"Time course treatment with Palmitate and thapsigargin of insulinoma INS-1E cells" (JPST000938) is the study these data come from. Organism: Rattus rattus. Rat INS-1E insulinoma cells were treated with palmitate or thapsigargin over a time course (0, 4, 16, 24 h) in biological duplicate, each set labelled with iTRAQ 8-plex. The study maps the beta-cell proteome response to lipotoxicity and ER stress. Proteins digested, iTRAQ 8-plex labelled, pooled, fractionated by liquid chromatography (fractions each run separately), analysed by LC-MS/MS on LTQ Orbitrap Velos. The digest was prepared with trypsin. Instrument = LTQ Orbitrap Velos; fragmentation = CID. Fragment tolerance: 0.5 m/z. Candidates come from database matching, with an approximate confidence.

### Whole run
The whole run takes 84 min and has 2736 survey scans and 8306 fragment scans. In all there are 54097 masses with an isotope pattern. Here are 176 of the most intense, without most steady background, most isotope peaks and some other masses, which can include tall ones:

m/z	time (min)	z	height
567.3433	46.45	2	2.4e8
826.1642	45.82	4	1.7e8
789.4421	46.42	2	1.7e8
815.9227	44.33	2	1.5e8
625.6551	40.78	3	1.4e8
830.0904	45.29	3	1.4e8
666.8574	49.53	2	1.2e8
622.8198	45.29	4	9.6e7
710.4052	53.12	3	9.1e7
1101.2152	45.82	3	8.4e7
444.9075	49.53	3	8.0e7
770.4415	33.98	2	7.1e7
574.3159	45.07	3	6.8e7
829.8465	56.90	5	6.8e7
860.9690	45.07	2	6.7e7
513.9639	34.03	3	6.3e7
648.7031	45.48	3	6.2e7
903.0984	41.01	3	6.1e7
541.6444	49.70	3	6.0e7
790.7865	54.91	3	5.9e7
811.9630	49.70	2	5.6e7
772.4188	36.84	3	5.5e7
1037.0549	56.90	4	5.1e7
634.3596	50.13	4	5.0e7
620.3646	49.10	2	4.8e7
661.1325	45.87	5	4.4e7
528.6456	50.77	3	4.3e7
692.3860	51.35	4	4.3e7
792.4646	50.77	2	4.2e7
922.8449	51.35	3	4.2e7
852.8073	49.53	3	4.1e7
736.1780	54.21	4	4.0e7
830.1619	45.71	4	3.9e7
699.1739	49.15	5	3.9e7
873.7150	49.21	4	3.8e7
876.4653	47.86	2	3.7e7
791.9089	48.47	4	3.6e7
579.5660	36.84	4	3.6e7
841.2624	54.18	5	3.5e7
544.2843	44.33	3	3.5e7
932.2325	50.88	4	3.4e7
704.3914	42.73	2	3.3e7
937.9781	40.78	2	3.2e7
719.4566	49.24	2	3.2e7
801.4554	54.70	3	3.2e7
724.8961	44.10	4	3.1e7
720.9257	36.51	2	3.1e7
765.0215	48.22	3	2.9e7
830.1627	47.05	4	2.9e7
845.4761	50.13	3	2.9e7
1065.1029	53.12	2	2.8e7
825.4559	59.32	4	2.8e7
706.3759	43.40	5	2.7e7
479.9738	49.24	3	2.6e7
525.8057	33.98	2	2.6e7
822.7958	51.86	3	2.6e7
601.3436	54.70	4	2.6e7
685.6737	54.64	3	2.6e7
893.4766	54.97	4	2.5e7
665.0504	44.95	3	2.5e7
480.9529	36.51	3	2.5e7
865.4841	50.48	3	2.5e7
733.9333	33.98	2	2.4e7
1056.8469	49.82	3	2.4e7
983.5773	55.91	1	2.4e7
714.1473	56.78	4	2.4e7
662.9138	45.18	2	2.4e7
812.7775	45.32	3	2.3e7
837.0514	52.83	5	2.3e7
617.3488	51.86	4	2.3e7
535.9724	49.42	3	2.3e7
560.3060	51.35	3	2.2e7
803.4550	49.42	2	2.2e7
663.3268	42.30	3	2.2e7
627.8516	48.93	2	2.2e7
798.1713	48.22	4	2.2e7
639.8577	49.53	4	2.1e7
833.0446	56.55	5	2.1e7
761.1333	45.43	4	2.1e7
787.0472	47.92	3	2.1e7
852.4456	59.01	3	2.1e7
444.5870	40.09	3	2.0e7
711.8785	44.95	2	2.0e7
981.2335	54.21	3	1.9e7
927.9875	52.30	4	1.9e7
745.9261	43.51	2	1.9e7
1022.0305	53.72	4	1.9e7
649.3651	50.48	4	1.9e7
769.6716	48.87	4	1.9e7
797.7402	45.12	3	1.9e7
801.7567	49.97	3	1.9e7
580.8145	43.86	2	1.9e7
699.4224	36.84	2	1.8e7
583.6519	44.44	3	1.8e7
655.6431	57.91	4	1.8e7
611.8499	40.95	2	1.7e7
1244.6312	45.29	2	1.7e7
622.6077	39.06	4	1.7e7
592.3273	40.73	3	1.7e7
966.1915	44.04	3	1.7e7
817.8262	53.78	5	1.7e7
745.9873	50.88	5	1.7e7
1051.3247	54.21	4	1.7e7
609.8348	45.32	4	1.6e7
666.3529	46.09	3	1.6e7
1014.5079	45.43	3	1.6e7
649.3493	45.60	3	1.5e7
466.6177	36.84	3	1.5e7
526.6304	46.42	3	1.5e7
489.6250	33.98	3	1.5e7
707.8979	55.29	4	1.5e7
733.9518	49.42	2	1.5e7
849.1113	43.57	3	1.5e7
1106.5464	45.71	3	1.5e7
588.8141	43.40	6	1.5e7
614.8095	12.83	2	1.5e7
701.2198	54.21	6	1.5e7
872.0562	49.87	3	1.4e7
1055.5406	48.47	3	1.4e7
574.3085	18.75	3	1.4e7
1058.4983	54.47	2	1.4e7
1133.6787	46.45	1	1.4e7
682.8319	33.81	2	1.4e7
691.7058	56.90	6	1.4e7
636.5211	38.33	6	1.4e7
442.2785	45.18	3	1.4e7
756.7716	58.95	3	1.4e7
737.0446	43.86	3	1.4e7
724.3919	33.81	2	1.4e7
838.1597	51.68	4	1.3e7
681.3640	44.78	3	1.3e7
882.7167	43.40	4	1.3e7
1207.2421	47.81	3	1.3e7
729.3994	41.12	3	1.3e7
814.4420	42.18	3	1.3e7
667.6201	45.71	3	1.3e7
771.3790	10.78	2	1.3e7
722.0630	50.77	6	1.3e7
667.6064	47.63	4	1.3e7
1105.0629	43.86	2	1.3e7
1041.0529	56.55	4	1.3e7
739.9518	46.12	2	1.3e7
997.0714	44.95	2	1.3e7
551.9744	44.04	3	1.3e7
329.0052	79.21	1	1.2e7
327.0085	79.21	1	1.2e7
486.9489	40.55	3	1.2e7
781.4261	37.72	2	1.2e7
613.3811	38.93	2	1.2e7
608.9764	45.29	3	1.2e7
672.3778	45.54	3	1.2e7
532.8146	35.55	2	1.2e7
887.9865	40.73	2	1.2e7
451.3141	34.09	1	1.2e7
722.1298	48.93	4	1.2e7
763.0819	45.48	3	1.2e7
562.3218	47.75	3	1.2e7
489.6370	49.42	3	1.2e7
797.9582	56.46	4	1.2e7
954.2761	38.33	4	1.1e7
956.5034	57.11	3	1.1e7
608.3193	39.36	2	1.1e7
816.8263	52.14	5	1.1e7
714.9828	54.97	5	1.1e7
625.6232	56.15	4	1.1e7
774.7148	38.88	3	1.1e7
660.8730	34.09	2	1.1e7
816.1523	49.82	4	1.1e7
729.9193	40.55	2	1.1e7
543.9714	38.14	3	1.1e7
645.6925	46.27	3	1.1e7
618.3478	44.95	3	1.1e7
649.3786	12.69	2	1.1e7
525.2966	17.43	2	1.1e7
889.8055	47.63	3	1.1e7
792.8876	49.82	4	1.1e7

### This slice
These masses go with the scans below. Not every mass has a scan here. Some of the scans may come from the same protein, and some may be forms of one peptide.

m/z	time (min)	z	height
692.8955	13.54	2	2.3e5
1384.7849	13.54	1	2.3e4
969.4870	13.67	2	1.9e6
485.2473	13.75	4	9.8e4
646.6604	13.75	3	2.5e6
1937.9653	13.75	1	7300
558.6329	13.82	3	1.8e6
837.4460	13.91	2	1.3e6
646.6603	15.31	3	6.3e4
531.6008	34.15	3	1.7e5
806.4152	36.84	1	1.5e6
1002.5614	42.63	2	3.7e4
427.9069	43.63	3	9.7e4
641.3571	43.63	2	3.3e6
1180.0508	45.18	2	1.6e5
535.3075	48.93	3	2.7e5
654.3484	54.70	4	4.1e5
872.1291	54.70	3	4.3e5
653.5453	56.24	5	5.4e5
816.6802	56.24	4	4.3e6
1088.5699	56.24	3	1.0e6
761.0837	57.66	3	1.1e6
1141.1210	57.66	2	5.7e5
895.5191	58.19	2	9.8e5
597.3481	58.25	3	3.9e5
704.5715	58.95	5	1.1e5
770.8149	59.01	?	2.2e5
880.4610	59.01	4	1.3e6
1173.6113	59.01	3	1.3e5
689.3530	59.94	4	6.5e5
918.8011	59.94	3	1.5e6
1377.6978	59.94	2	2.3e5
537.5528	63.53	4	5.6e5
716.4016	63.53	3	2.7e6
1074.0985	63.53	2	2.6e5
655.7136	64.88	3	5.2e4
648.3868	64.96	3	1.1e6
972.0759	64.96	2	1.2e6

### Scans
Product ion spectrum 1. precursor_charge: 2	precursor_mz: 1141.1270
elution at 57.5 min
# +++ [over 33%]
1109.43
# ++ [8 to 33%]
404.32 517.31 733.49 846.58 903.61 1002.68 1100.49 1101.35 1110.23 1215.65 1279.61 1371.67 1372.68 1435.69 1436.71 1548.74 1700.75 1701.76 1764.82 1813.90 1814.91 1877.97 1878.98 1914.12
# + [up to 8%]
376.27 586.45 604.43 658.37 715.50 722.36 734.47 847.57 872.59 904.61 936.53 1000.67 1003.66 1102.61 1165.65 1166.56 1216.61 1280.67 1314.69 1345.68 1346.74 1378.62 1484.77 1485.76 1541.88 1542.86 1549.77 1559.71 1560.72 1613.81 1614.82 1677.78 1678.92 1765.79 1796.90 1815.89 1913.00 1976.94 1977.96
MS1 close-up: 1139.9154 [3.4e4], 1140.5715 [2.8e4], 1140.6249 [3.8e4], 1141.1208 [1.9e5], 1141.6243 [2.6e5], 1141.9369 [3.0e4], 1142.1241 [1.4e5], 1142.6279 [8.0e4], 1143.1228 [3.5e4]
Top candidate: (itraq8)-VLSELGVNTQTLSAM(ox)EIR [fairly high]
Protein: Isoleucine--tRNA ligase, mitochondrial (Iars2, A0A0G2K261, Rattus norvegicus)
Peak assignments:
- 376.27: a1
- 404.32: b1
- 517.31: b2
- 586.45: b3-H2O
- 604.43: b3
- 715.50: b4-H2O
- 722.36: y6
- 733.49: b4
- 734.47: b4 13C
- 846.58: b5
- 847.57: b5 13C
- 903.61: b6
- 904.61: b6 13C
- 936.53: y8
- 1002.68: b7
- 1003.66: b7 13C
- 1165.65: y10
- 1166.56: y10 13C
- 1279.61: y11
- 1280.67: y11 13C
- 1345.68: b10
- 1346.74: b10 13C
- 1378.62: y12
- 1435.69: y13
- 1436.71: y13 13C
- 1541.88: b12-H2O
- 1548.74: y14
- 1549.77: y14 13C
- 1559.71: b12
- 1560.72: b12 13C
- 1677.78: y15
- 1700.75: b14-NH3
- 1701.76: b14-NH3 13C
- 1764.82: y16
- 1765.79: y16 13C
- 1877.97: y17
- 1878.98: y17 13C
- 1976.94: b16-NH3
- 1977.96: b16-NH3 13C

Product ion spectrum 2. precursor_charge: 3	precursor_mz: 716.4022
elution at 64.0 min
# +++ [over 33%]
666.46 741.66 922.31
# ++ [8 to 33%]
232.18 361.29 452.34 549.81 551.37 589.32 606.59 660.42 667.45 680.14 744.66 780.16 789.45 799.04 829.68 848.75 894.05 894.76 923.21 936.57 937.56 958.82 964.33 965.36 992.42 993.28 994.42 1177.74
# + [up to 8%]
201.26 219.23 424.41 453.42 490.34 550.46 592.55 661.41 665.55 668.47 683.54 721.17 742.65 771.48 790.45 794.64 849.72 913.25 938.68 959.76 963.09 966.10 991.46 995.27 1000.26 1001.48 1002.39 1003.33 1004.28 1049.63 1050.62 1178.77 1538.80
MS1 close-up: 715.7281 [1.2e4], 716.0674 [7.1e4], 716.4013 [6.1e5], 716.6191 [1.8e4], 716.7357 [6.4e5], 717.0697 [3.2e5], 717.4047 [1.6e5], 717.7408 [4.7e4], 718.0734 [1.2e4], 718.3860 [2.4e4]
Top candidate: (itraq8)-FVDK(itraq8)LFEAVEEGR [high]
Protein: U4/U6 small nuclear ribonucleoprotein Prp3 (Prpf3, A0A8I6GK69, Rattus norvegicus)
Peak assignments:
- 232.18: y2
- 361.29: y3
- 424.41: a1
- 452.34: b1
- 453.42: b1 13C
- 490.34: y4
- 549.81: b4 2+
- 551.37: b2
- 589.32: y5
- 606.59: b5 2+
- 660.42: y6
- 661.41: y6 13C
- 666.46: b3
- 667.45: b3 13C
- 680.14: b6 2+
- 741.66: y10 2+
- 744.66: b7 2+
- 780.16: b8 2+
- 789.45: y7
- 790.45: y7 13C
- 799.04: y11 2+
- 829.68: b9 2+
- 848.75: y12 2+
- 894.05: b10 2+
- 936.57: y8
- 937.56: y8 13C
- 958.82: b11 2+
- 1049.63: y9
- 1050.62: y9 13C

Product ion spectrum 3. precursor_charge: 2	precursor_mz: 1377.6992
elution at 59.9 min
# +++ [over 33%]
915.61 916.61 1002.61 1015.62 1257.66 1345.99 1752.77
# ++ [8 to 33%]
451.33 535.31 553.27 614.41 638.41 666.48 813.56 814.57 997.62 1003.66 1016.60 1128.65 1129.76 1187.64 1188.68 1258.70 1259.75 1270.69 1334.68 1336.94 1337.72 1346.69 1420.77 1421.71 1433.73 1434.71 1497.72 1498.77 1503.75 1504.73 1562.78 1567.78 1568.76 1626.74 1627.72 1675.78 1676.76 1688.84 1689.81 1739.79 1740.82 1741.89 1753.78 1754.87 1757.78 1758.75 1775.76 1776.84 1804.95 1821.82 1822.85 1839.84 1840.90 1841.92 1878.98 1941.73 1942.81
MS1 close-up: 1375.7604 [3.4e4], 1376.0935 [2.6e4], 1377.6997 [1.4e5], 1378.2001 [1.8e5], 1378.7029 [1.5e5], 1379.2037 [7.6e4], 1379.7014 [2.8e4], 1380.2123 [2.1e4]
Top candidate: (itraq8)-TFIFSDLEYM(ox)GQSPGFYK(itraq8) [high]
Protein: Tryptophan--tRNA ligase, cytoplasmic (Wars1, Q6P7B0, Rattus norvegicus)
Peak assignments:
- 451.33: y1
- 535.31: b2-H2O
- 553.27: b2
- 614.41: y2
- 638.41: a3
- 666.48: b3
- 813.56: b4
- 814.57: b4 13C
- 915.61: y5
- 916.61: y5 13C
- 997.62: b6-H2O
- 1002.61: y6
- 1003.66: y6 13C
- 1015.62: b6
- 1016.60: b6 13C
- 1128.65: b7
- 1129.76: b7 13C
- 1187.64: y8
- 1188.68: y8 13C
- 1257.66: b8
- 1258.70: b8 13C
- 1334.68: y9
- 1420.77: b9
- 1421.71: b9 13C
- 1497.72: y10
- 1498.77: y10 13C
- 1567.78: b10
- 1568.76: b10 13C
- 1626.74: y11
- 1627.72: y11 13C
- 1739.79: y12
- 1740.82: y12 13C
- 1752.77: b12
- 1753.78: b12 13C
- 1821.82: b13-H2O
- 1839.84: b13
- 1840.90: b13 13C

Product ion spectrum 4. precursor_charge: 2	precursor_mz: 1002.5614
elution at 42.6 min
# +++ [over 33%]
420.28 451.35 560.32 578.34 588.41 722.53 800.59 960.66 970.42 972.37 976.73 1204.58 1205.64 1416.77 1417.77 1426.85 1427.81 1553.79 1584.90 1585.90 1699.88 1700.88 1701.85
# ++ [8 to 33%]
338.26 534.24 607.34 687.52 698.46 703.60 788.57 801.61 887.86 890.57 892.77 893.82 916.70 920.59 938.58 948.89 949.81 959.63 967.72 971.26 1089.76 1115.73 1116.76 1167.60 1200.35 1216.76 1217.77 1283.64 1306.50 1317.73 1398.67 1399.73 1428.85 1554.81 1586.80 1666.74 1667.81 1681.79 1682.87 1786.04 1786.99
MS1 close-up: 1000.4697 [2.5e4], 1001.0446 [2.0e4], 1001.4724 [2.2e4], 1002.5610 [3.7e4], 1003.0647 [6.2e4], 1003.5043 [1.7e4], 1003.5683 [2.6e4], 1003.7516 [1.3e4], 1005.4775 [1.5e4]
Top candidate: (itraq8)-DGTPLTAEDIVHK(itraq8) [high]
Protein: Secretogranin-3 (Scg3, P47868, Rattus norvegicus)
Peak assignments:
- 420.28: b1
- 451.35: y1
- 560.32: b3-H2O
- 578.34: b3
- 588.41: y2
- 687.52: y3
- 788.57: b5
- 800.59: y4
- 801.61: y4 13C
- 960.66: b7
- 1115.73: y7
- 1116.76: y7 13C
- 1204.58: b9
- 1205.64: b9 13C
- 1216.76: y8
- 1217.77: y8 13C
- 1317.73: b10
- 1398.67: b11-H2O
- 1399.73: b11-H2O 13C
- 1416.77: b11
- 1417.77: b11 13C
- 1426.85: y10
- 1427.81: y10 13C
- 1553.79: b12
- 1554.81: b12 13C
- 1584.90: y12
- 1585.90: y12 13C

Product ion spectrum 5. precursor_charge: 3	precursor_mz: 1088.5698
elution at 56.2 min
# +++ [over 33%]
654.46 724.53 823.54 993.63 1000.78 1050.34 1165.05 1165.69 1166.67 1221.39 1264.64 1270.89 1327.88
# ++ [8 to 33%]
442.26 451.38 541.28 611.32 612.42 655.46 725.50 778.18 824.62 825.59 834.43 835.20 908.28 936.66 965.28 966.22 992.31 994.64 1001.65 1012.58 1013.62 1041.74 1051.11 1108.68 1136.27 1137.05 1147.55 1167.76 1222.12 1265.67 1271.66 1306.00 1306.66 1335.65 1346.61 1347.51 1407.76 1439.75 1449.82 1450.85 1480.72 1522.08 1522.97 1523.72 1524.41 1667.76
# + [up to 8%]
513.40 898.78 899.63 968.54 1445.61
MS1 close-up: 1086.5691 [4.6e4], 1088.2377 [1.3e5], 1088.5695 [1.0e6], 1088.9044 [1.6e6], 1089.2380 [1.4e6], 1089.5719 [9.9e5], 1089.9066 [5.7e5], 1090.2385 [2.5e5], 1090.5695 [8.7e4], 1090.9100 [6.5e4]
Top candidate: (itraq8)-HVIPM(ox)NPNTDDLFNAVGDGIVLC(cam)K(itraq8) [high]
Protein: Lymphocyte cytosolic protein 1 (Lcp1, A0A8I6G984, Rattus norvegicus)
Peak assignments:
- 442.26: b1
- 451.38: y1
- 513.40: a2
- 541.28: b2
- 611.32: y2
- 654.46: b3
- 655.46: b3 13C
- 724.53: y3
- 725.50: y3 13C
- 778.18: b11 2+
- 823.54: y4
- 824.62: y4 13C
- 834.43: b12 2+
- 908.28: b13 2+
- 936.66: y5
- 965.28: b14 2+
- 993.63: y6
- 994.64: y6 13C
- 1000.78: b15 2+
- 1012.58: b6
- 1013.62: b6 13C
- 1050.34: b16 2+
- 1108.68: y7
- 1136.27: b18 2+
- 1165.05: b19 2+
- 1165.69: y8
- 1166.67: y8 13C
- 1221.39: b20 2+
- 1264.64: y9
- 1265.67: y9 13C
- 1270.89: b21 2+
- 1306.00: y21 2+
- 1306.66: b9-H2O
- 1335.65: y10
- 1439.75: b10
- 1449.82: y11
- 1450.85: y11 13C
- 1667.76: b12

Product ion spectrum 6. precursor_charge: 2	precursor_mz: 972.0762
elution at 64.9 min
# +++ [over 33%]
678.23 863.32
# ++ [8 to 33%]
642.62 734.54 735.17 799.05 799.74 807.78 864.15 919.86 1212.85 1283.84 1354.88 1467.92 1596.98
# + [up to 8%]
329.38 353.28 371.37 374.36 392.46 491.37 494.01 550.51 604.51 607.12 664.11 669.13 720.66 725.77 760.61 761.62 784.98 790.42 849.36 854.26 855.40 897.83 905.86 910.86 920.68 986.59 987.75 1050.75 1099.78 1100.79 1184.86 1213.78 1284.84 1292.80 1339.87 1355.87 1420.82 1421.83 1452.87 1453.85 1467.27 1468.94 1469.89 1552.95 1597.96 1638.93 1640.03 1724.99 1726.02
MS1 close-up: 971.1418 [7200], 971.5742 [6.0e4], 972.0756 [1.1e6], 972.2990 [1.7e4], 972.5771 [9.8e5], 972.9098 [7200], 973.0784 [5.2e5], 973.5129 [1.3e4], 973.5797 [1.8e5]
Top candidate: (itraq8)-SVLRPELLAAIEQLS [high]
Protein: UBX domain protein 6 (Ubxn6, A0A0G2K012, Rattus norvegicus)
Peak assignments:
- 491.37: b2
- 550.51: b7 2+
- 604.51: b3
- 642.62: b9 2+
- 678.23: b10 2+
- 734.54: b11 2+
- 760.61: b4
- 761.62: b4 13C
- 799.05: b12 2+
- 863.32: b13 2+
- 919.86: b14 2+
- 986.59: b6
- 987.75: b6 13C
- 1099.78: b7
- 1100.79: b7 13C
- 1212.85: b8
- 1213.78: b8 13C
- 1283.84: b9
- 1284.84: b9 13C
- 1339.87: y12
- 1354.88: b10
- 1355.87: b10 13C
- 1452.87: y13
- 1453.85: y13 13C
- 1467.92: b11
- 1468.94: b11 13C
- 1596.98: b12
- 1597.96: b12 13C

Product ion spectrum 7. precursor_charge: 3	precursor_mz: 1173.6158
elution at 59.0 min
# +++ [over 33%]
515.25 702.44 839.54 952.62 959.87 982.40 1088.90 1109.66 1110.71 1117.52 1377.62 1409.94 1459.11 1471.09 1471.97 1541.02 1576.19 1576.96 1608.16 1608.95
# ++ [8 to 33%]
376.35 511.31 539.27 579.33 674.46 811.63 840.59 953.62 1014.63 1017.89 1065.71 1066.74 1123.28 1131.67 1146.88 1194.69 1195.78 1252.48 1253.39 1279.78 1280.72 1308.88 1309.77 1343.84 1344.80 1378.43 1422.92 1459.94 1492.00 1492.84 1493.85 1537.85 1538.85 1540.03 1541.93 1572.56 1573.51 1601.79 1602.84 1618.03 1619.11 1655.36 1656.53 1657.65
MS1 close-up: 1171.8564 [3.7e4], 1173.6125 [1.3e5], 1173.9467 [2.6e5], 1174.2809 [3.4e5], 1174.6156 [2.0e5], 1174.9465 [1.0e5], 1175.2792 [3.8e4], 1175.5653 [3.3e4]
Top candidate: (itraq8)-AYYHLLEQVAPRGDEEGIPAVVIDM(ox)SGLR [fairly high]
Protein: Lymphocyte cytosolic protein 1 (Lcp1, A0A8I6G984, Rattus norvegicus)
Peak assignments:
- 376.35: b1
- 511.31: a2
- 539.27: b2
- 579.33: y5
- 674.46: a3
- 702.44: b3
- 839.54: b4
- 840.59: b4 13C
- 952.62: b5
- 953.62: b5 13C
- 959.87: b14 2+
- 1065.71: b6
- 1066.74: b6 13C
- 1088.90: b16 2+
- 1117.52: b17 2+
- 1194.69: b7
- 1343.84: y13
- 1344.80: y13 13C
- 1471.09: b24 2+
- 1492.84: b10
- 1493.85: b10 13C
- 1572.56: y28 2+
- 1601.79: y15

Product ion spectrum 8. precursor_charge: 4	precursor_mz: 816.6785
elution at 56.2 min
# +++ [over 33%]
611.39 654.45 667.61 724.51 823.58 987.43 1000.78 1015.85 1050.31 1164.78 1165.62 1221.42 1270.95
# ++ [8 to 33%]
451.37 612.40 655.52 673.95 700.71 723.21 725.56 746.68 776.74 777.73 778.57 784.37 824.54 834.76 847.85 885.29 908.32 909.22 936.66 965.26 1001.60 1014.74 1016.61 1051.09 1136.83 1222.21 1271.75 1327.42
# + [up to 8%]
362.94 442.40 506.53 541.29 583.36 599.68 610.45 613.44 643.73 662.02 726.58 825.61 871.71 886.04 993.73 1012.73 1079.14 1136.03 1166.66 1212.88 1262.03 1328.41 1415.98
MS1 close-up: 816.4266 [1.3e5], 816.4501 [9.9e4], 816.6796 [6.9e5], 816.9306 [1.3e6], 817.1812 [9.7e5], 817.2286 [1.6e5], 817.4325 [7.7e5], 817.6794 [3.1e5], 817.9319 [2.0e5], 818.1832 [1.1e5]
Same neutral mass as scan 5, at another charge and at about the same time. The peaks in common include that scan's b20 2+, b21 2+, y1, y2, y3, y4, y5 and y6.
Top candidate: (itraq8)-HVIPM(ox)NPNTDDLFNAVGDGIVLC(cam)K(itraq8) [high]
Protein: Lymphocyte cytosolic protein 1 (Lcp1, A0A8I6G984, Rattus norvegicus)
Peak assignments:
- 362.94: y3 2+
- 442.40: b1
- 451.37: y1
- 541.29: b2
- 583.36: y8 2+
- 611.39: y2
- 654.45: b3
- 655.52: b3 13C
- 724.51: y3
- 725.56: y3 13C
- 823.58: y4
- 824.54: y4 13C
- 834.76: b12 2+
- 908.32: b13 2+
- 936.66: y5
- 965.26: b14 2+
- 993.73: y6
- 1000.78: b15 2+
- 1050.31: b16 2+
- 1136.03: b18 2+
- 1164.78: b19 2+
- 1221.42: b20 2+
- 1270.95: b21 2+
- 1327.42: b22 2+

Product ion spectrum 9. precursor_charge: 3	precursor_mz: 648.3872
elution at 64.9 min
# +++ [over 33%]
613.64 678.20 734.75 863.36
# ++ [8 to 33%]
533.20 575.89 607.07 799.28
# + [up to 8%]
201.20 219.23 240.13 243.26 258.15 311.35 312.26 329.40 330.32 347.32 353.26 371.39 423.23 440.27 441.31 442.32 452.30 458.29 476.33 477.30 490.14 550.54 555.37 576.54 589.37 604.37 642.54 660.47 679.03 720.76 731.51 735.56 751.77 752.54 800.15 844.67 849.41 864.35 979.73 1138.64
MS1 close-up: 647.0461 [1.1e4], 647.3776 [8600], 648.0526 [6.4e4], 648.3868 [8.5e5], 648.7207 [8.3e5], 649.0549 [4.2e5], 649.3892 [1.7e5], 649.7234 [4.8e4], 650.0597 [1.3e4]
The same neutral mass as scan 6, at another charge and at about the same time. Recurring here: that scan's b3, b7 2+, b10 2+, b11 2+, b12 2+ and b13 2+.
Top candidate: (itraq8)-SVLRPELLAAIEQLS [high]
Protein: UBX domain protein 6 (Ubxn6, A0A0G2K012, Rattus norvegicus)
Peak assignments:
- 219.23: y2
- 458.29: y4-H2O
- 476.33: y4
- 477.30: y4 13C
- 550.54: b7 2+
- 589.37: y5
- 604.37: b3
- 607.07: b8 2+
- 678.20: b10 2+
- 734.75: b11 2+
- 799.28: b12 2+
- 863.36: b13 2+

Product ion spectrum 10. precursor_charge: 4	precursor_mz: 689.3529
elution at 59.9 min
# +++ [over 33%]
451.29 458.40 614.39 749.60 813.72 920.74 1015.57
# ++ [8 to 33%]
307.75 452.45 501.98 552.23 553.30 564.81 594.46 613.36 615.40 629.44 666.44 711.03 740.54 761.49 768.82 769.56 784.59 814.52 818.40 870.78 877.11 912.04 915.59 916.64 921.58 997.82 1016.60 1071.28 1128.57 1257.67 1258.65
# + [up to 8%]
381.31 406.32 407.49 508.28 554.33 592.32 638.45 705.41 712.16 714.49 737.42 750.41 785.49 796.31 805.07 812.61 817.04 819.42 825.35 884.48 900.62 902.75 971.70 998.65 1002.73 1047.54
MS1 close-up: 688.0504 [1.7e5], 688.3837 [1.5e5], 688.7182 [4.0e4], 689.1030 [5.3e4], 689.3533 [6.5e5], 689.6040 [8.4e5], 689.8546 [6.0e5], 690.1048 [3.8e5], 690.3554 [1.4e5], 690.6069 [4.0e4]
Same neutral mass as scan 3, in a different charge state and at about the same time. The peaks in common include that scan's b2, b3, b6, b7, b8, y1, y2 and y5.
Top candidate: (itraq8)-TFIFSDLEYM(ox)GQSPGFYK(itraq8) [high]
Protein: Tryptophan--tRNA ligase, cytoplasmic (Wars1, Q6P7B0, Rattus norvegicus)
Peak assignments:
- 307.75: y2 2+
- 381.31: y3 2+
- 406.32: b1
- 451.29: y1
- 452.45: y1 13C
- 458.40: y5 2+
- 501.98: y6 2+
- 553.30: b2
- 554.33: b2 13C
- 564.81: b7 2+
- 594.46: y8 2+
- 614.39: y2
- 615.40: y2 13C
- 629.44: b8 2+
- 638.45: a3
- 666.44: b3
- 711.03: b9 2+
- 740.54: y10-H2O 2+
- 749.60: y10 2+
- 761.49: y3
- 784.59: b10 2+
- 813.72: y11 2+
- 818.40: y4
- 819.42: y4 13C
- 870.78: y12 2+
- 877.11: b12 2+
- 900.62: b5
- 915.59: y5
- 916.64: y5 13C
- 920.74: b13 2+
- 971.70: y14 2+
- 997.82: b15 2+
- 1015.57: b6
- 1016.60: b6 13C
- 1071.28: b16 2+
- 1128.57: b7
- 1257.67: b8
- 1258.65: b8 13C

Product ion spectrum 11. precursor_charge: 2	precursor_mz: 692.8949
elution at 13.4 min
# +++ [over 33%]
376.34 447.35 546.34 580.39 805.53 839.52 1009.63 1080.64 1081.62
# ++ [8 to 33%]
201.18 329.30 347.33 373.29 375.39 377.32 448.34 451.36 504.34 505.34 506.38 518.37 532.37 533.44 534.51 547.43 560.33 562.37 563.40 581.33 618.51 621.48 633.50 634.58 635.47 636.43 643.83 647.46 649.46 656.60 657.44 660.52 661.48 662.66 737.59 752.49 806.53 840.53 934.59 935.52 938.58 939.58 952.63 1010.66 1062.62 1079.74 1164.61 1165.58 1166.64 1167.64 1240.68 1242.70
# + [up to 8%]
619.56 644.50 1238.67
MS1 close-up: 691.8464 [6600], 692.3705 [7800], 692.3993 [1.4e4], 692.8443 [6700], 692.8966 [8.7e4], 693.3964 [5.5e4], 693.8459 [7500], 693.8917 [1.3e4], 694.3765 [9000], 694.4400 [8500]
Top candidate: (itraq8)-AAVSGDEK(itraq8) [high]
Protein: Intraflagellar transport protein 140 homolog (Ift140, F1LY69, Rattus norvegicus)
Peak assignments:
- 376.34: b1
- 377.32: b1 13C
- 447.35: b2
- 448.34: b2 13C
- 451.36: y1
- 518.37: a3
- 546.34: b3
- 547.43: b3 13C
- 580.39: y2
- 581.33: y2 13C
- 633.50: b4
- 752.49: y4
- 805.53: b6
- 806.53: b6 13C
- 839.52: y5
- 840.53: y5 13C
- 934.59: b7
- 935.52: b7 13C
- 938.58: y6
- 939.58: y6 13C
- 1009.63: y7
- 1010.66: y7 13C

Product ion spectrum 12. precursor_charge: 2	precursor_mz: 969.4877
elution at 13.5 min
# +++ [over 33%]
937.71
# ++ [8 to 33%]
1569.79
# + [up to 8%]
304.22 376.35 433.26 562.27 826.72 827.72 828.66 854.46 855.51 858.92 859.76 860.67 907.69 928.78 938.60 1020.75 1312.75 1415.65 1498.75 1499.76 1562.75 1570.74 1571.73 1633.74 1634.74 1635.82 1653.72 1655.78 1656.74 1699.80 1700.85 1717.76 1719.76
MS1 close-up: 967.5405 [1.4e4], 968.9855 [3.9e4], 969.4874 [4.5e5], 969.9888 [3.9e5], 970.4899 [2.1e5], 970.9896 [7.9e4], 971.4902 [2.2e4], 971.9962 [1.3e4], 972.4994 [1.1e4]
Top candidate: (itraq8)-AM(ox)K(itraq8)EYEEEER [high]
Protein: Hsp90 co-chaperone Cdc37 (Cdc37, Q63692, Rattus norvegicus)
Peak assignments:
- 304.22: y2
- 433.26: y3
- 562.27: y4
- 854.46: y6
- 855.51: y6 13C
- 937.71: b3-H2O

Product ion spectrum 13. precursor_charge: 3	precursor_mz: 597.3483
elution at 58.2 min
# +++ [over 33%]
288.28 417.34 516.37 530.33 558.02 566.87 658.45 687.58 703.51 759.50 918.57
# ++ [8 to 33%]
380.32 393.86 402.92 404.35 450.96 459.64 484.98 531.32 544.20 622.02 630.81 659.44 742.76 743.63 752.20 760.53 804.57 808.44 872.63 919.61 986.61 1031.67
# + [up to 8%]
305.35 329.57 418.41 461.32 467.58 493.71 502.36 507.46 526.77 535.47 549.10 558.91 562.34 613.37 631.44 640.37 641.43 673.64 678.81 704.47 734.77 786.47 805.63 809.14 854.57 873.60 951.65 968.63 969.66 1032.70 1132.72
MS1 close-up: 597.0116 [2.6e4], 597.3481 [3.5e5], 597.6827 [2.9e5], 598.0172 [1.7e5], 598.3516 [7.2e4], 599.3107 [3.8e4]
Top candidate: (itraq8)-VGELTNLTQIELR [high]
Protein: Volume-regulated anion channel subunit LRRC8A (Lrrc8a, Q4V8I7, Rattus norvegicus)
Peak assignments:
- 288.28: y2
- 380.32: y6 2+
- 402.92: b5 2+
- 404.35: b1
- 417.34: y3
- 418.41: y3 13C
- 450.96: b6-H2O 2+
- 459.64: b6 2+
- 461.32: b2
- 484.98: y8-H2O 2+
- 507.46: b7-H2O 2+
- 516.37: b7 2+
- 530.33: y4
- 531.32: y4 13C
- 544.20: y9 2+
- 558.02: b8-H2O 2+
- 562.34: a3
- 566.87: b8 2+
- 622.02: b9-H2O 2+
- 630.81: b9 2+
- 640.37: y5-H2O
- 641.43: y5-NH3
- 658.45: y5
- 659.44: y5 13C
- 687.58: b10 2+
- 703.51: b4
- 704.47: b4 13C
- 752.20: b11 2+
- 759.50: y6
- 760.53: y6 13C
- 786.47: b5-H2O
- 804.57: b5
- 805.63: b5 13C
- 808.44: b12 2+
- 854.57: y7-H2O
- 872.63: y7
- 873.60: y7 13C
- 918.57: b6
- 919.61: b6 13C
- 968.63: y8-H2O
- 986.61: y8
- 1031.67: b7
- 1032.70: b7 13C
- 1132.72: b8

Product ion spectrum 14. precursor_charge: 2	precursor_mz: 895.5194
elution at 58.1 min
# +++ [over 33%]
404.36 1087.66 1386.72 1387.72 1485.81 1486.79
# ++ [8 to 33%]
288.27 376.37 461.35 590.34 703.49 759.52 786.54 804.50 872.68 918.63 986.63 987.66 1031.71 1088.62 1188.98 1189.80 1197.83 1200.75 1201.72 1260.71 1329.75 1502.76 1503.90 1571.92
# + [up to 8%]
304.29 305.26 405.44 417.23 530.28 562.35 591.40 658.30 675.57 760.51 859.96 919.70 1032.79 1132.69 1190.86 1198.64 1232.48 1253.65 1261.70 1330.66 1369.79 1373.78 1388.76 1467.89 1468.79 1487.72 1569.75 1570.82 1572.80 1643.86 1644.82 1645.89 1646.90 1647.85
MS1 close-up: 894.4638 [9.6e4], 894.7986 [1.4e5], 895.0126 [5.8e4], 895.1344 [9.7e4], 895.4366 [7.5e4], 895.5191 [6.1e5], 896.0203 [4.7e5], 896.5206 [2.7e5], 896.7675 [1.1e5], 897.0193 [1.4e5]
The same neutral mass as scan 13, at another charge and at about the same time. Recurring here: scan 13's b8, y2, y3, y4, y5, y6, y7 and y8.
Top candidate: (itraq8)-VGELTNLTQIELR [high]
Protein: Volume-regulated anion channel subunit LRRC8A (Lrrc8a, Q4V8I7, Rattus norvegicus)
Peak assignments:
- 288.27: y2
- 376.37: a1
- 404.36: b1
- 405.44: b1 13C
- 417.23: y3
- 461.35: b2
- 530.28: y4
- 562.35: a3
- 590.34: b3
- 591.40: b3 13C
- 658.30: y5
- 675.57: a4
- 703.49: b4
- 759.52: y6
- 760.51: y6 13C
- 786.54: b5-H2O
- 804.50: b5
- 872.68: y7
- 918.63: b6
- 919.70: b6 13C
- 986.63: y8
- 987.66: y8 13C
- 1031.71: b7
- 1032.79: b7 13C
- 1087.66: y9
- 1088.62: y9 13C
- 1132.69: b8
- 1200.75: y10
- 1201.72: y10 13C
- 1260.71: b9
- 1261.70: b9 13C
- 1329.75: y11
- 1330.66: y11 13C
- 1369.79: y12-NH3
- 1373.78: b10
- 1386.72: y12
- 1387.72: y12 13C
- 1485.81: b11-NH3
- 1486.79: b11-NH3 13C
- 1502.76: b11
- 1503.90: b11 13C

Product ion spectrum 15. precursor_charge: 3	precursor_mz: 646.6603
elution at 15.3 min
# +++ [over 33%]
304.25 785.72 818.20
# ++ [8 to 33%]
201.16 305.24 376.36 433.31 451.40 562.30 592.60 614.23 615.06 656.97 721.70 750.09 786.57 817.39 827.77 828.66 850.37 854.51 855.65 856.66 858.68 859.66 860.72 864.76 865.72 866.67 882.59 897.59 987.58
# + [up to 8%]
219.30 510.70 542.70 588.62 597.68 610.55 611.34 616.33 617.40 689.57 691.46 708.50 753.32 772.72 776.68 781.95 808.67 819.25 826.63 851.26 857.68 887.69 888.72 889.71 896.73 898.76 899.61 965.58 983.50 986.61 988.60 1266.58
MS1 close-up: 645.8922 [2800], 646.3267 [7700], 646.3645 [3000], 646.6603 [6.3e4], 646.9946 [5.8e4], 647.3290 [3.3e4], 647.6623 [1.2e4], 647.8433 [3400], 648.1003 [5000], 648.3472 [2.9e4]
The same neutral mass as scan 12, at another charge, but 2 min later. The peaks in common include that scan's y2, y3, y4 and y6.
Top candidate: (itraq8)-AM(ox)K(itraq8)EYEEEER [high]
Protein: Hsp90 co-chaperone Cdc37 (Cdc37, Q63692, Rattus norvegicus)
Peak assignments:
- 304.25: y2
- 376.36: b1
- 433.31: y3
- 562.30: y4
- 691.46: y5
- 708.50: y8 2+
- 781.95: y9 2+
- 818.20: b8 2+
- 854.51: y6
- 882.59: b9 2+
- 983.50: y7

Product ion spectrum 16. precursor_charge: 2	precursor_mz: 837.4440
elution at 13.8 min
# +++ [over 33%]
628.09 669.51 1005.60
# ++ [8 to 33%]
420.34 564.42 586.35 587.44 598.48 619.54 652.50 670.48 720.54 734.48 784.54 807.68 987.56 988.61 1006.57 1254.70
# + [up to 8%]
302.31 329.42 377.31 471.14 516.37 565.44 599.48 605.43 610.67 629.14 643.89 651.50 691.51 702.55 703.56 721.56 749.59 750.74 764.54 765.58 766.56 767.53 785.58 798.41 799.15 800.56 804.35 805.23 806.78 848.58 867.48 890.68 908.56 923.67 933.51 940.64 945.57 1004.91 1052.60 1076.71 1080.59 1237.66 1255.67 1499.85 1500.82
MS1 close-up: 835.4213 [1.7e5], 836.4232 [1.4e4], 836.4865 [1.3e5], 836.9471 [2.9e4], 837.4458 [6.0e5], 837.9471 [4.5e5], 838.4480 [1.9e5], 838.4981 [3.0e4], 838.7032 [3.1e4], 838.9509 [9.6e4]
Top candidate: (itraq8)-DGQERDAPIVNR [high]
Protein: Fibronectin (Fn1, P04937, Rattus norvegicus)
Peak assignments:
- 420.34: b1
- 598.48: y5
- 605.43: b3
- 628.09: y11 2+
- 651.50: y6-H2O
- 652.50: y6-NH3
- 669.51: y6
- 670.48: y6 13C
- 734.48: b4
- 784.54: y7
- 785.58: y7 13C
- 890.68: b5
- 923.67: y8-NH3
- 940.64: y8
- 987.56: b6-H2O
- 1005.60: b6
- 1006.57: b6 13C
- 1052.60: y9-NH3
- 1076.71: b7
- 1237.66: y11-NH3
- 1254.70: y11
- 1255.67: y11 13C
- 1499.85: b11
- 1500.82: b11 13C

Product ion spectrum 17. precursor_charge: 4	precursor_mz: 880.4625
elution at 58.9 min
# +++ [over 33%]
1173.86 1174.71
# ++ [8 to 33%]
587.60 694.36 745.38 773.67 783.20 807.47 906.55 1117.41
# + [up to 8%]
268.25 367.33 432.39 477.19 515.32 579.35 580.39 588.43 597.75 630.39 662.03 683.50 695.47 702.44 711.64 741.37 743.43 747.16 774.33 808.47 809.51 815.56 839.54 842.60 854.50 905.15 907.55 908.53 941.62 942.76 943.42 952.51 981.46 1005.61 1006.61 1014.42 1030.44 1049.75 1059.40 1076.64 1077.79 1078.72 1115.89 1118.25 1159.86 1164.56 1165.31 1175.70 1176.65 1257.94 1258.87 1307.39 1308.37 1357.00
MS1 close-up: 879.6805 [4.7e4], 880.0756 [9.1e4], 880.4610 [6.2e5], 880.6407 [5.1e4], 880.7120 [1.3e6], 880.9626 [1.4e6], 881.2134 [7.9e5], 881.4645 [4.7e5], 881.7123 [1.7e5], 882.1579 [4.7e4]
The same neutral mass as scan 7, at another charge and at about the same time. Shared peaks include scan 7's b3, b4, b17 2+ and y5.
Top candidate: (itraq8)-AYYHLLEQVAPRGDEEGIPAVVIDM(ox)SGLR [high]
Protein: Lymphocyte cytosolic protein 1 (Lcp1, A0A8I6G984, Rattus norvegicus)
Peak assignments:
- 579.35: y5
- 580.39: y5 13C
- 587.60: y11 2+
- 662.03: b8 2+
- 694.36: y6
- 695.47: y6 13C
- 702.44: b3
- 711.64: b9 2+
- 745.38: b17 3+
- 747.16: b10 2+
- 783.20: b18 3+
- 807.47: y7
- 808.47: y7 13C
- 839.54: b4
- 906.55: y8
- 907.55: y8 13C
- 1005.61: y9
- 1006.61: y9 13C
- 1049.75: y20 2+
- 1076.64: y10
- 1117.41: b17 2+
- 1173.86: b18 2+
- 1307.39: b21 2+

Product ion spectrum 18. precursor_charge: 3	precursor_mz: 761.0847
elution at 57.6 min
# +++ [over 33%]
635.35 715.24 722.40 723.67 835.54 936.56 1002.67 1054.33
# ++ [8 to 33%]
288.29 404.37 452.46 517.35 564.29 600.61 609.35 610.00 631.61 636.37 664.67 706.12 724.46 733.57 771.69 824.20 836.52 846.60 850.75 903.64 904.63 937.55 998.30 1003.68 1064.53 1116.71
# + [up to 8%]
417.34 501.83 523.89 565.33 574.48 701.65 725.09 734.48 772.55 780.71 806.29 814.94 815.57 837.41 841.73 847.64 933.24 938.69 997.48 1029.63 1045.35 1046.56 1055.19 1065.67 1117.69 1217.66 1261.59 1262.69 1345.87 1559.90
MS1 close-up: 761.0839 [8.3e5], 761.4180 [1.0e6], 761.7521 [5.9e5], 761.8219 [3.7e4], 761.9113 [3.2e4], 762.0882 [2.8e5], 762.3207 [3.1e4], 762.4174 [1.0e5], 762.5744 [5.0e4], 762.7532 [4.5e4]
Same neutral mass as scan 1, in a different charge state and at about the same time. Recurring here: scan 1's b4, b5, b6, b7, b10, b12, y6 and y8.
Top candidate: (itraq8)-VLSELGVNTQTLSAM(ox)EIR [high]
Protein: Isoleucine--tRNA ligase, mitochondrial (Iars2, A0A0G2K261, Rattus norvegicus)
Peak assignments:
- 288.29: y2
- 404.37: b1
- 417.34: y3
- 452.46: b6 2+
- 517.35: b2
- 523.89: y9-H2O 2+
- 564.29: y4
- 565.33: y4 13C
- 574.48: y10-H2O 2+
- 600.61: b9-H2O 2+
- 609.35: b9 2+
- 631.61: y11-H2O 2+
- 635.35: y5
- 636.37: y5 13C
- 664.67: b10-H2O 2+
- 715.24: b11-H2O 2+
- 722.40: y6
- 723.67: b11 2+
- 733.57: b4
- 734.48: b4 13C
- 771.69: b12-H2O 2+
- 780.71: b12 2+
- 814.94: b13-H2O 2+
- 824.20: b13 2+
- 835.54: y7
- 836.52: y7 13C
- 846.60: b5
- 847.64: b5 13C
- 850.75: b14-H2O 2+
- 903.64: b6
- 904.63: b6 13C
- 933.24: b15 2+
- 936.56: y8
- 937.55: y8 13C
- 1002.67: b7
- 1003.68: b7 13C
- 1045.35: b17-H2O 2+
- 1046.56: y9-H2O
- 1054.33: b17 2+
- 1064.53: y9
- 1065.67: y9 13C
- 1116.71: b8
- 1117.69: b8 13C
- 1217.66: b9
- 1345.87: b10
- 1559.90: b12

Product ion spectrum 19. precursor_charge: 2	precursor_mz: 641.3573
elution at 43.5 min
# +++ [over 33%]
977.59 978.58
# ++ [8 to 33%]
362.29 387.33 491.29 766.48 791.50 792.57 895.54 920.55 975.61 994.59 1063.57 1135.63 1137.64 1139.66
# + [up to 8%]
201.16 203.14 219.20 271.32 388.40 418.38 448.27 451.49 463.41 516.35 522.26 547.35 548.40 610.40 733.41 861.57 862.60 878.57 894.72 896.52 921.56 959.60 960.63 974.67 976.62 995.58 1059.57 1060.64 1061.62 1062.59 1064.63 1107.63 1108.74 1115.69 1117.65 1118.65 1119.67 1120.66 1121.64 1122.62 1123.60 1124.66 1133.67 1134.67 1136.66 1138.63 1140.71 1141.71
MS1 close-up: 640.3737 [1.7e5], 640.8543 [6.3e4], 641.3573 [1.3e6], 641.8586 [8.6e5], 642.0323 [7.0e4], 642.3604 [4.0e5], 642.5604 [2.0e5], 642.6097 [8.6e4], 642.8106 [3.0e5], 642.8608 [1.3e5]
Top candidate: (itraq8)-GEFQEVLR [high]
Protein: Transducin beta-like protein 2 (Tbl2, A6J0E6, Rattus norvegicus)
Peak assignments:
- 271.32: y2-NH3
- 362.29: b1
- 387.33: y3
- 388.40: y3 13C
- 463.41: a2
- 491.29: b2
- 516.35: y4
- 610.40: a3
- 766.48: b4
- 791.50: y6
- 792.57: y6 13C
- 878.57: b5-NH3
- 895.54: b5
- 896.52: b5 13C
- 920.55: y7
- 921.56: y7 13C
- 977.59: b6-NH3
- 978.58: b6-NH3 13C
- 994.59: b6
- 995.58: b6 13C
- 1107.63: b7
- 1108.74: b7 13C

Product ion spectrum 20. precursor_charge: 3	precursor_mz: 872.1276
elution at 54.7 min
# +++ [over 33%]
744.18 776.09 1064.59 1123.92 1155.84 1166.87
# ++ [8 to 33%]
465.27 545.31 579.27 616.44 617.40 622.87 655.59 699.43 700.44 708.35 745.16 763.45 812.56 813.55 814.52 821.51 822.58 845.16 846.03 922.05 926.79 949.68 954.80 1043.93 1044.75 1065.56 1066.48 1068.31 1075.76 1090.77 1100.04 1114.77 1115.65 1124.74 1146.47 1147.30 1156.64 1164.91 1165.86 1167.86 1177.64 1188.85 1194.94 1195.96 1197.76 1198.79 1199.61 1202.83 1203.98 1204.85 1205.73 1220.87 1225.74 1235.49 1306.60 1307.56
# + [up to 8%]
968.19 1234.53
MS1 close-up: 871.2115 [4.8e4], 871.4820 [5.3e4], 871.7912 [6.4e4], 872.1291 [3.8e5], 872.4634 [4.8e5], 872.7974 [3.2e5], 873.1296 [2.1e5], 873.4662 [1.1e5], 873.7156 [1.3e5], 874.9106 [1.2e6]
Top candidate: (itraq8)-C(cam)NELQDIEK(itraq8)IM(ox)AQIER [high]
Protein: SWI/SNF related, matrix associated, actin dependent regulator of chromatin, subfamily a, member 1 (Smarca1, A0A8I5YCJ3, Rattus norvegicus)
Peak assignments:
- 465.27: b1
- 545.31: y4
- 616.44: y5
- 617.40: y5 13C
- 708.35: b3
- 763.45: y6
- 776.09: y10 2+
- 821.51: b4
- 822.58: b4 13C
- 926.79: b10 2+
- 1064.59: b6
- 1065.56: b6 13C
- 1075.76: y15 2+
- 1090.77: b13-H2O 2+
- 1147.30: b14-H2O 2+
- 1177.64: b7
- 1220.87: b15 2+

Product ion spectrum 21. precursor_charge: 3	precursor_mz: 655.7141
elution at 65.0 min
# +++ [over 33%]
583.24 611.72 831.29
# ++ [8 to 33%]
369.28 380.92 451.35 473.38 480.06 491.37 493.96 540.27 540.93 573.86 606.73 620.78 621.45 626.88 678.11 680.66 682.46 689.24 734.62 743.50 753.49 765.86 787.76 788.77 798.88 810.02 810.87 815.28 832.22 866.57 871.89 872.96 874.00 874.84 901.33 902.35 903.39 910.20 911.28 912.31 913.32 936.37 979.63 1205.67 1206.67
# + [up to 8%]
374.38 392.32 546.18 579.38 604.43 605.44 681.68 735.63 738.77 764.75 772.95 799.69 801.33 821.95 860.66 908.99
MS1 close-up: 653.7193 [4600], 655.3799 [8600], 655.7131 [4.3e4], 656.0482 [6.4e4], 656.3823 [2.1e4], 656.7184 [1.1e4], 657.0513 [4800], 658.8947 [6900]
Against scan 9, this peptide measures about 21.98 Da heavier. The peaks in common include scan 9's b3, b10 2+ and b11 2+. Shifted by that mass, divided by the ion's charge: that scan's b12 2+ to 810.02, b13 2+ to 874.00, y5 to 611.72.
Top candidate: (itraq8)-SVLRPELLAAIEQLS and a sodium ion in place of a proton (+21.982 Da), position not fixed by the fragments [fairly high]
Protein: UBX domain protein 6 (Ubxn6, A0A0G2K012, Rattus norvegicus)
Peak assignments:
- 380.92: b4 2+
- 392.32: b1
- 473.38: b2-H2O
- 491.37: b2
- 493.96: b6 2+
- 604.43: b3
- 611.72: y5
- 678.11: b10 2+
- 682.46: y6
- 734.62: b11 2+
- 743.50: b4-NH3
- 753.49: y7
- 787.76: y14 2+
- 810.02: b12 2+
- 866.57: y8
- 874.00: b13 2+
- 979.63: y9
- 1205.67: y11
- 1206.67: y11 13C

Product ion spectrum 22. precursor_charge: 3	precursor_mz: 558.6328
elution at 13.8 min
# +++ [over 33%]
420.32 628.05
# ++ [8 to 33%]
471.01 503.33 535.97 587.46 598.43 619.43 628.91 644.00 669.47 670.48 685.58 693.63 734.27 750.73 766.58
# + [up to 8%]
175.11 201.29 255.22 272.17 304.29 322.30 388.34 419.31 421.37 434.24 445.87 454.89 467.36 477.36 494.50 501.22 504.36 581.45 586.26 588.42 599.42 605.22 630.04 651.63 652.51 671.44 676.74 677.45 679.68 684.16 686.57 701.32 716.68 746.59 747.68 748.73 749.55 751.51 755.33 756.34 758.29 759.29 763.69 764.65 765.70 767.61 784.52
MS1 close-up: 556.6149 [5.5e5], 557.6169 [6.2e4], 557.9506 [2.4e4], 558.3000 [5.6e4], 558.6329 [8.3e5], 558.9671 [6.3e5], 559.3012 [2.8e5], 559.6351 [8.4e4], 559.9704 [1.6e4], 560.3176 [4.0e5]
The same neutral mass as scan 16, at another charge and at about the same time. Recurring here: scan 16's b1, b4, y5, y6, y7 and y11 2+.
Top candidate: (itraq8)-DGQERDAPIVNR [high]
Protein: Fibronectin (Fn1, P04937, Rattus norvegicus)
Peak assignments:
- 175.11: y1
- 272.17: y2-NH3
- 388.34: y3
- 420.32: b1
- 421.37: b1 13C
- 471.01: y8 2+
- 477.36: b2
- 503.33: b6 2+
- 587.46: b8 2+ or b3-H2O
- 598.43: y5
- 628.05: y11 2+
- 644.00: b9 2+
- 669.47: y6
- 670.48: y6 13C
- 693.63: b10 2+
- 734.27: b4
- 750.73: b11 2+
- 784.52: y7

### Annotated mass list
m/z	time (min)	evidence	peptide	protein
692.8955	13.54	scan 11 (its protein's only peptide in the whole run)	(itraq8)-AAVSGDEK(itraq8)	Ift140 (rests on one peptide)
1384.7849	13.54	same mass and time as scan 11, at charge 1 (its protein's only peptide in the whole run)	(itraq8)-AAVSGDEK(itraq8)	Ift140 (rests on one peptide)
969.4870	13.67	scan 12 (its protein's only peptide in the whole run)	(itraq8)-AM(ox)K(itraq8)EYEEEER	Cdc37 (rests on one peptide)
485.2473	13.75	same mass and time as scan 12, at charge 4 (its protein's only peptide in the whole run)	(itraq8)-AM(ox)K(itraq8)EYEEEER	Cdc37 (rests on one peptide)
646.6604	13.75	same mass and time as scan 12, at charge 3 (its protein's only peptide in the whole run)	(itraq8)-AM(ox)K(itraq8)EYEEEER	Cdc37 (rests on one peptide)
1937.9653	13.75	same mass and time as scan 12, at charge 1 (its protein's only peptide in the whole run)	(itraq8)-AM(ox)K(itraq8)EYEEEER	Cdc37 (rests on one peptide)
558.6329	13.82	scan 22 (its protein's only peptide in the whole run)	(itraq8)-DGQERDAPIVNR	Fn1 (rests on one peptide)
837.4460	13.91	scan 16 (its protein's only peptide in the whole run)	(itraq8)-DGQERDAPIVNR	Fn1 (rests on one peptide)
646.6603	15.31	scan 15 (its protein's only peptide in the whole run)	(itraq8)-AM(ox)K(itraq8)EYEEEER	Cdc37 (rests on one peptide)
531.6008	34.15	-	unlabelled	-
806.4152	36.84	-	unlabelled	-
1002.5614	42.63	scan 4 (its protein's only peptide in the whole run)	(itraq8)-DGTPLTAEDIVHK(itraq8)	Scg3 (rests on one peptide)
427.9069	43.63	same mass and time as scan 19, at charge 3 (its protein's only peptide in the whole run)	(itraq8)-GEFQEVLR	Tbl2 (rests on one peptide)
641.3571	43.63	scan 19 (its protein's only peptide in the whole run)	(itraq8)-GEFQEVLR	Tbl2 (rests on one peptide)
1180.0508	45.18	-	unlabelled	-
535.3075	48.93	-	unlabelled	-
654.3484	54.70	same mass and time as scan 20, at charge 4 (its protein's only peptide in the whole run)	(itraq8)-C(cam)NELQDIEK(itraq8)IM(ox)AQIER	Smarca1 (rests on one peptide)
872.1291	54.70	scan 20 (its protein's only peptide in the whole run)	(itraq8)-C(cam)NELQDIEK(itraq8)IM(ox)AQIER	Smarca1 (rests on one peptide)
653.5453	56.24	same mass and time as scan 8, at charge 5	(itraq8)-HVIPM(ox)NPNTDDLFNAVGDGIVLC(cam)K(itraq8)	Lcp1
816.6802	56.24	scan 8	(itraq8)-HVIPM(ox)NPNTDDLFNAVGDGIVLC(cam)K(itraq8)	Lcp1
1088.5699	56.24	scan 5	(itraq8)-HVIPM(ox)NPNTDDLFNAVGDGIVLC(cam)K(itraq8)	Lcp1
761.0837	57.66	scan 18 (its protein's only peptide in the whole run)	(itraq8)-VLSELGVNTQTLSAM(ox)EIR	Iars2 (rests on one peptide)
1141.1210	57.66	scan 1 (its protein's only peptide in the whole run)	(itraq8)-VLSELGVNTQTLSAM(ox)EIR	Iars2 (rests on one peptide)
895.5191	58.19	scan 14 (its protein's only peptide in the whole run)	(itraq8)-VGELTNLTQIELR	Lrrc8a (rests on one peptide)
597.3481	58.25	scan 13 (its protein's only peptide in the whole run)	(itraq8)-VGELTNLTQIELR	Lrrc8a (rests on one peptide)
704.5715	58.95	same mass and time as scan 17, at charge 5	(itraq8)-AYYHLLEQVAPRGDEEGIPAVVIDM(ox)SGLR	Lcp1
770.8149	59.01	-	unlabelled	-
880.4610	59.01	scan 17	(itraq8)-AYYHLLEQVAPRGDEEGIPAVVIDM(ox)SGLR	Lcp1
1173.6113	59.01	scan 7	(itraq8)-AYYHLLEQVAPRGDEEGIPAVVIDM(ox)SGLR	Lcp1
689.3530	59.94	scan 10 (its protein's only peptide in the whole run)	(itraq8)-TFIFSDLEYM(ox)GQSPGFYK(itraq8)	Wars1 (rests on one peptide)
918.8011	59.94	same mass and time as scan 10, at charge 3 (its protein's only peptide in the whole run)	(itraq8)-TFIFSDLEYM(ox)GQSPGFYK(itraq8)	Wars1 (rests on one peptide)
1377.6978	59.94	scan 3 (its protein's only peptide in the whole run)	(itraq8)-TFIFSDLEYM(ox)GQSPGFYK(itraq8)	Wars1 (rests on one peptide)
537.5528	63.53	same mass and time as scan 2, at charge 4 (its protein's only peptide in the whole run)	(itraq8)-FVDK(itraq8)LFEAVEEGR	Prpf3 (rests on one peptide)
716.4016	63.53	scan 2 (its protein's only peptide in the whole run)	(itraq8)-FVDK(itraq8)LFEAVEEGR	Prpf3 (rests on one peptide)
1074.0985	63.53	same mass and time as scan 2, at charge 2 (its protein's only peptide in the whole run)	(itraq8)-FVDK(itraq8)LFEAVEEGR	Prpf3 (rests on one peptide)
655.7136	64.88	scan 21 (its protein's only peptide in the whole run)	(itraq8)-SVLRPELLAAIEQLS and a sodium ion in place of a proton (+21.982 Da), position not fixed by the fragments	Ubxn6 (rests on one peptide)
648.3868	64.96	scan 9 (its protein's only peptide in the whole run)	(itraq8)-SVLRPELLAAIEQLS	Ubxn6 (rests on one peptide)
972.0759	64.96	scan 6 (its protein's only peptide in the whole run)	(itraq8)-SVLRPELLAAIEQLS	Ubxn6 (rests on one peptide)

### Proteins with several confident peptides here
- Scans 5, 7, 8 and 17: 2 peptides of Lymphocyte cytosolic protein 1 (Lcp1, A0A8I6G984, Rattus norvegicus). These scans cover residues 234-257 and 390-418 of its 719 residues.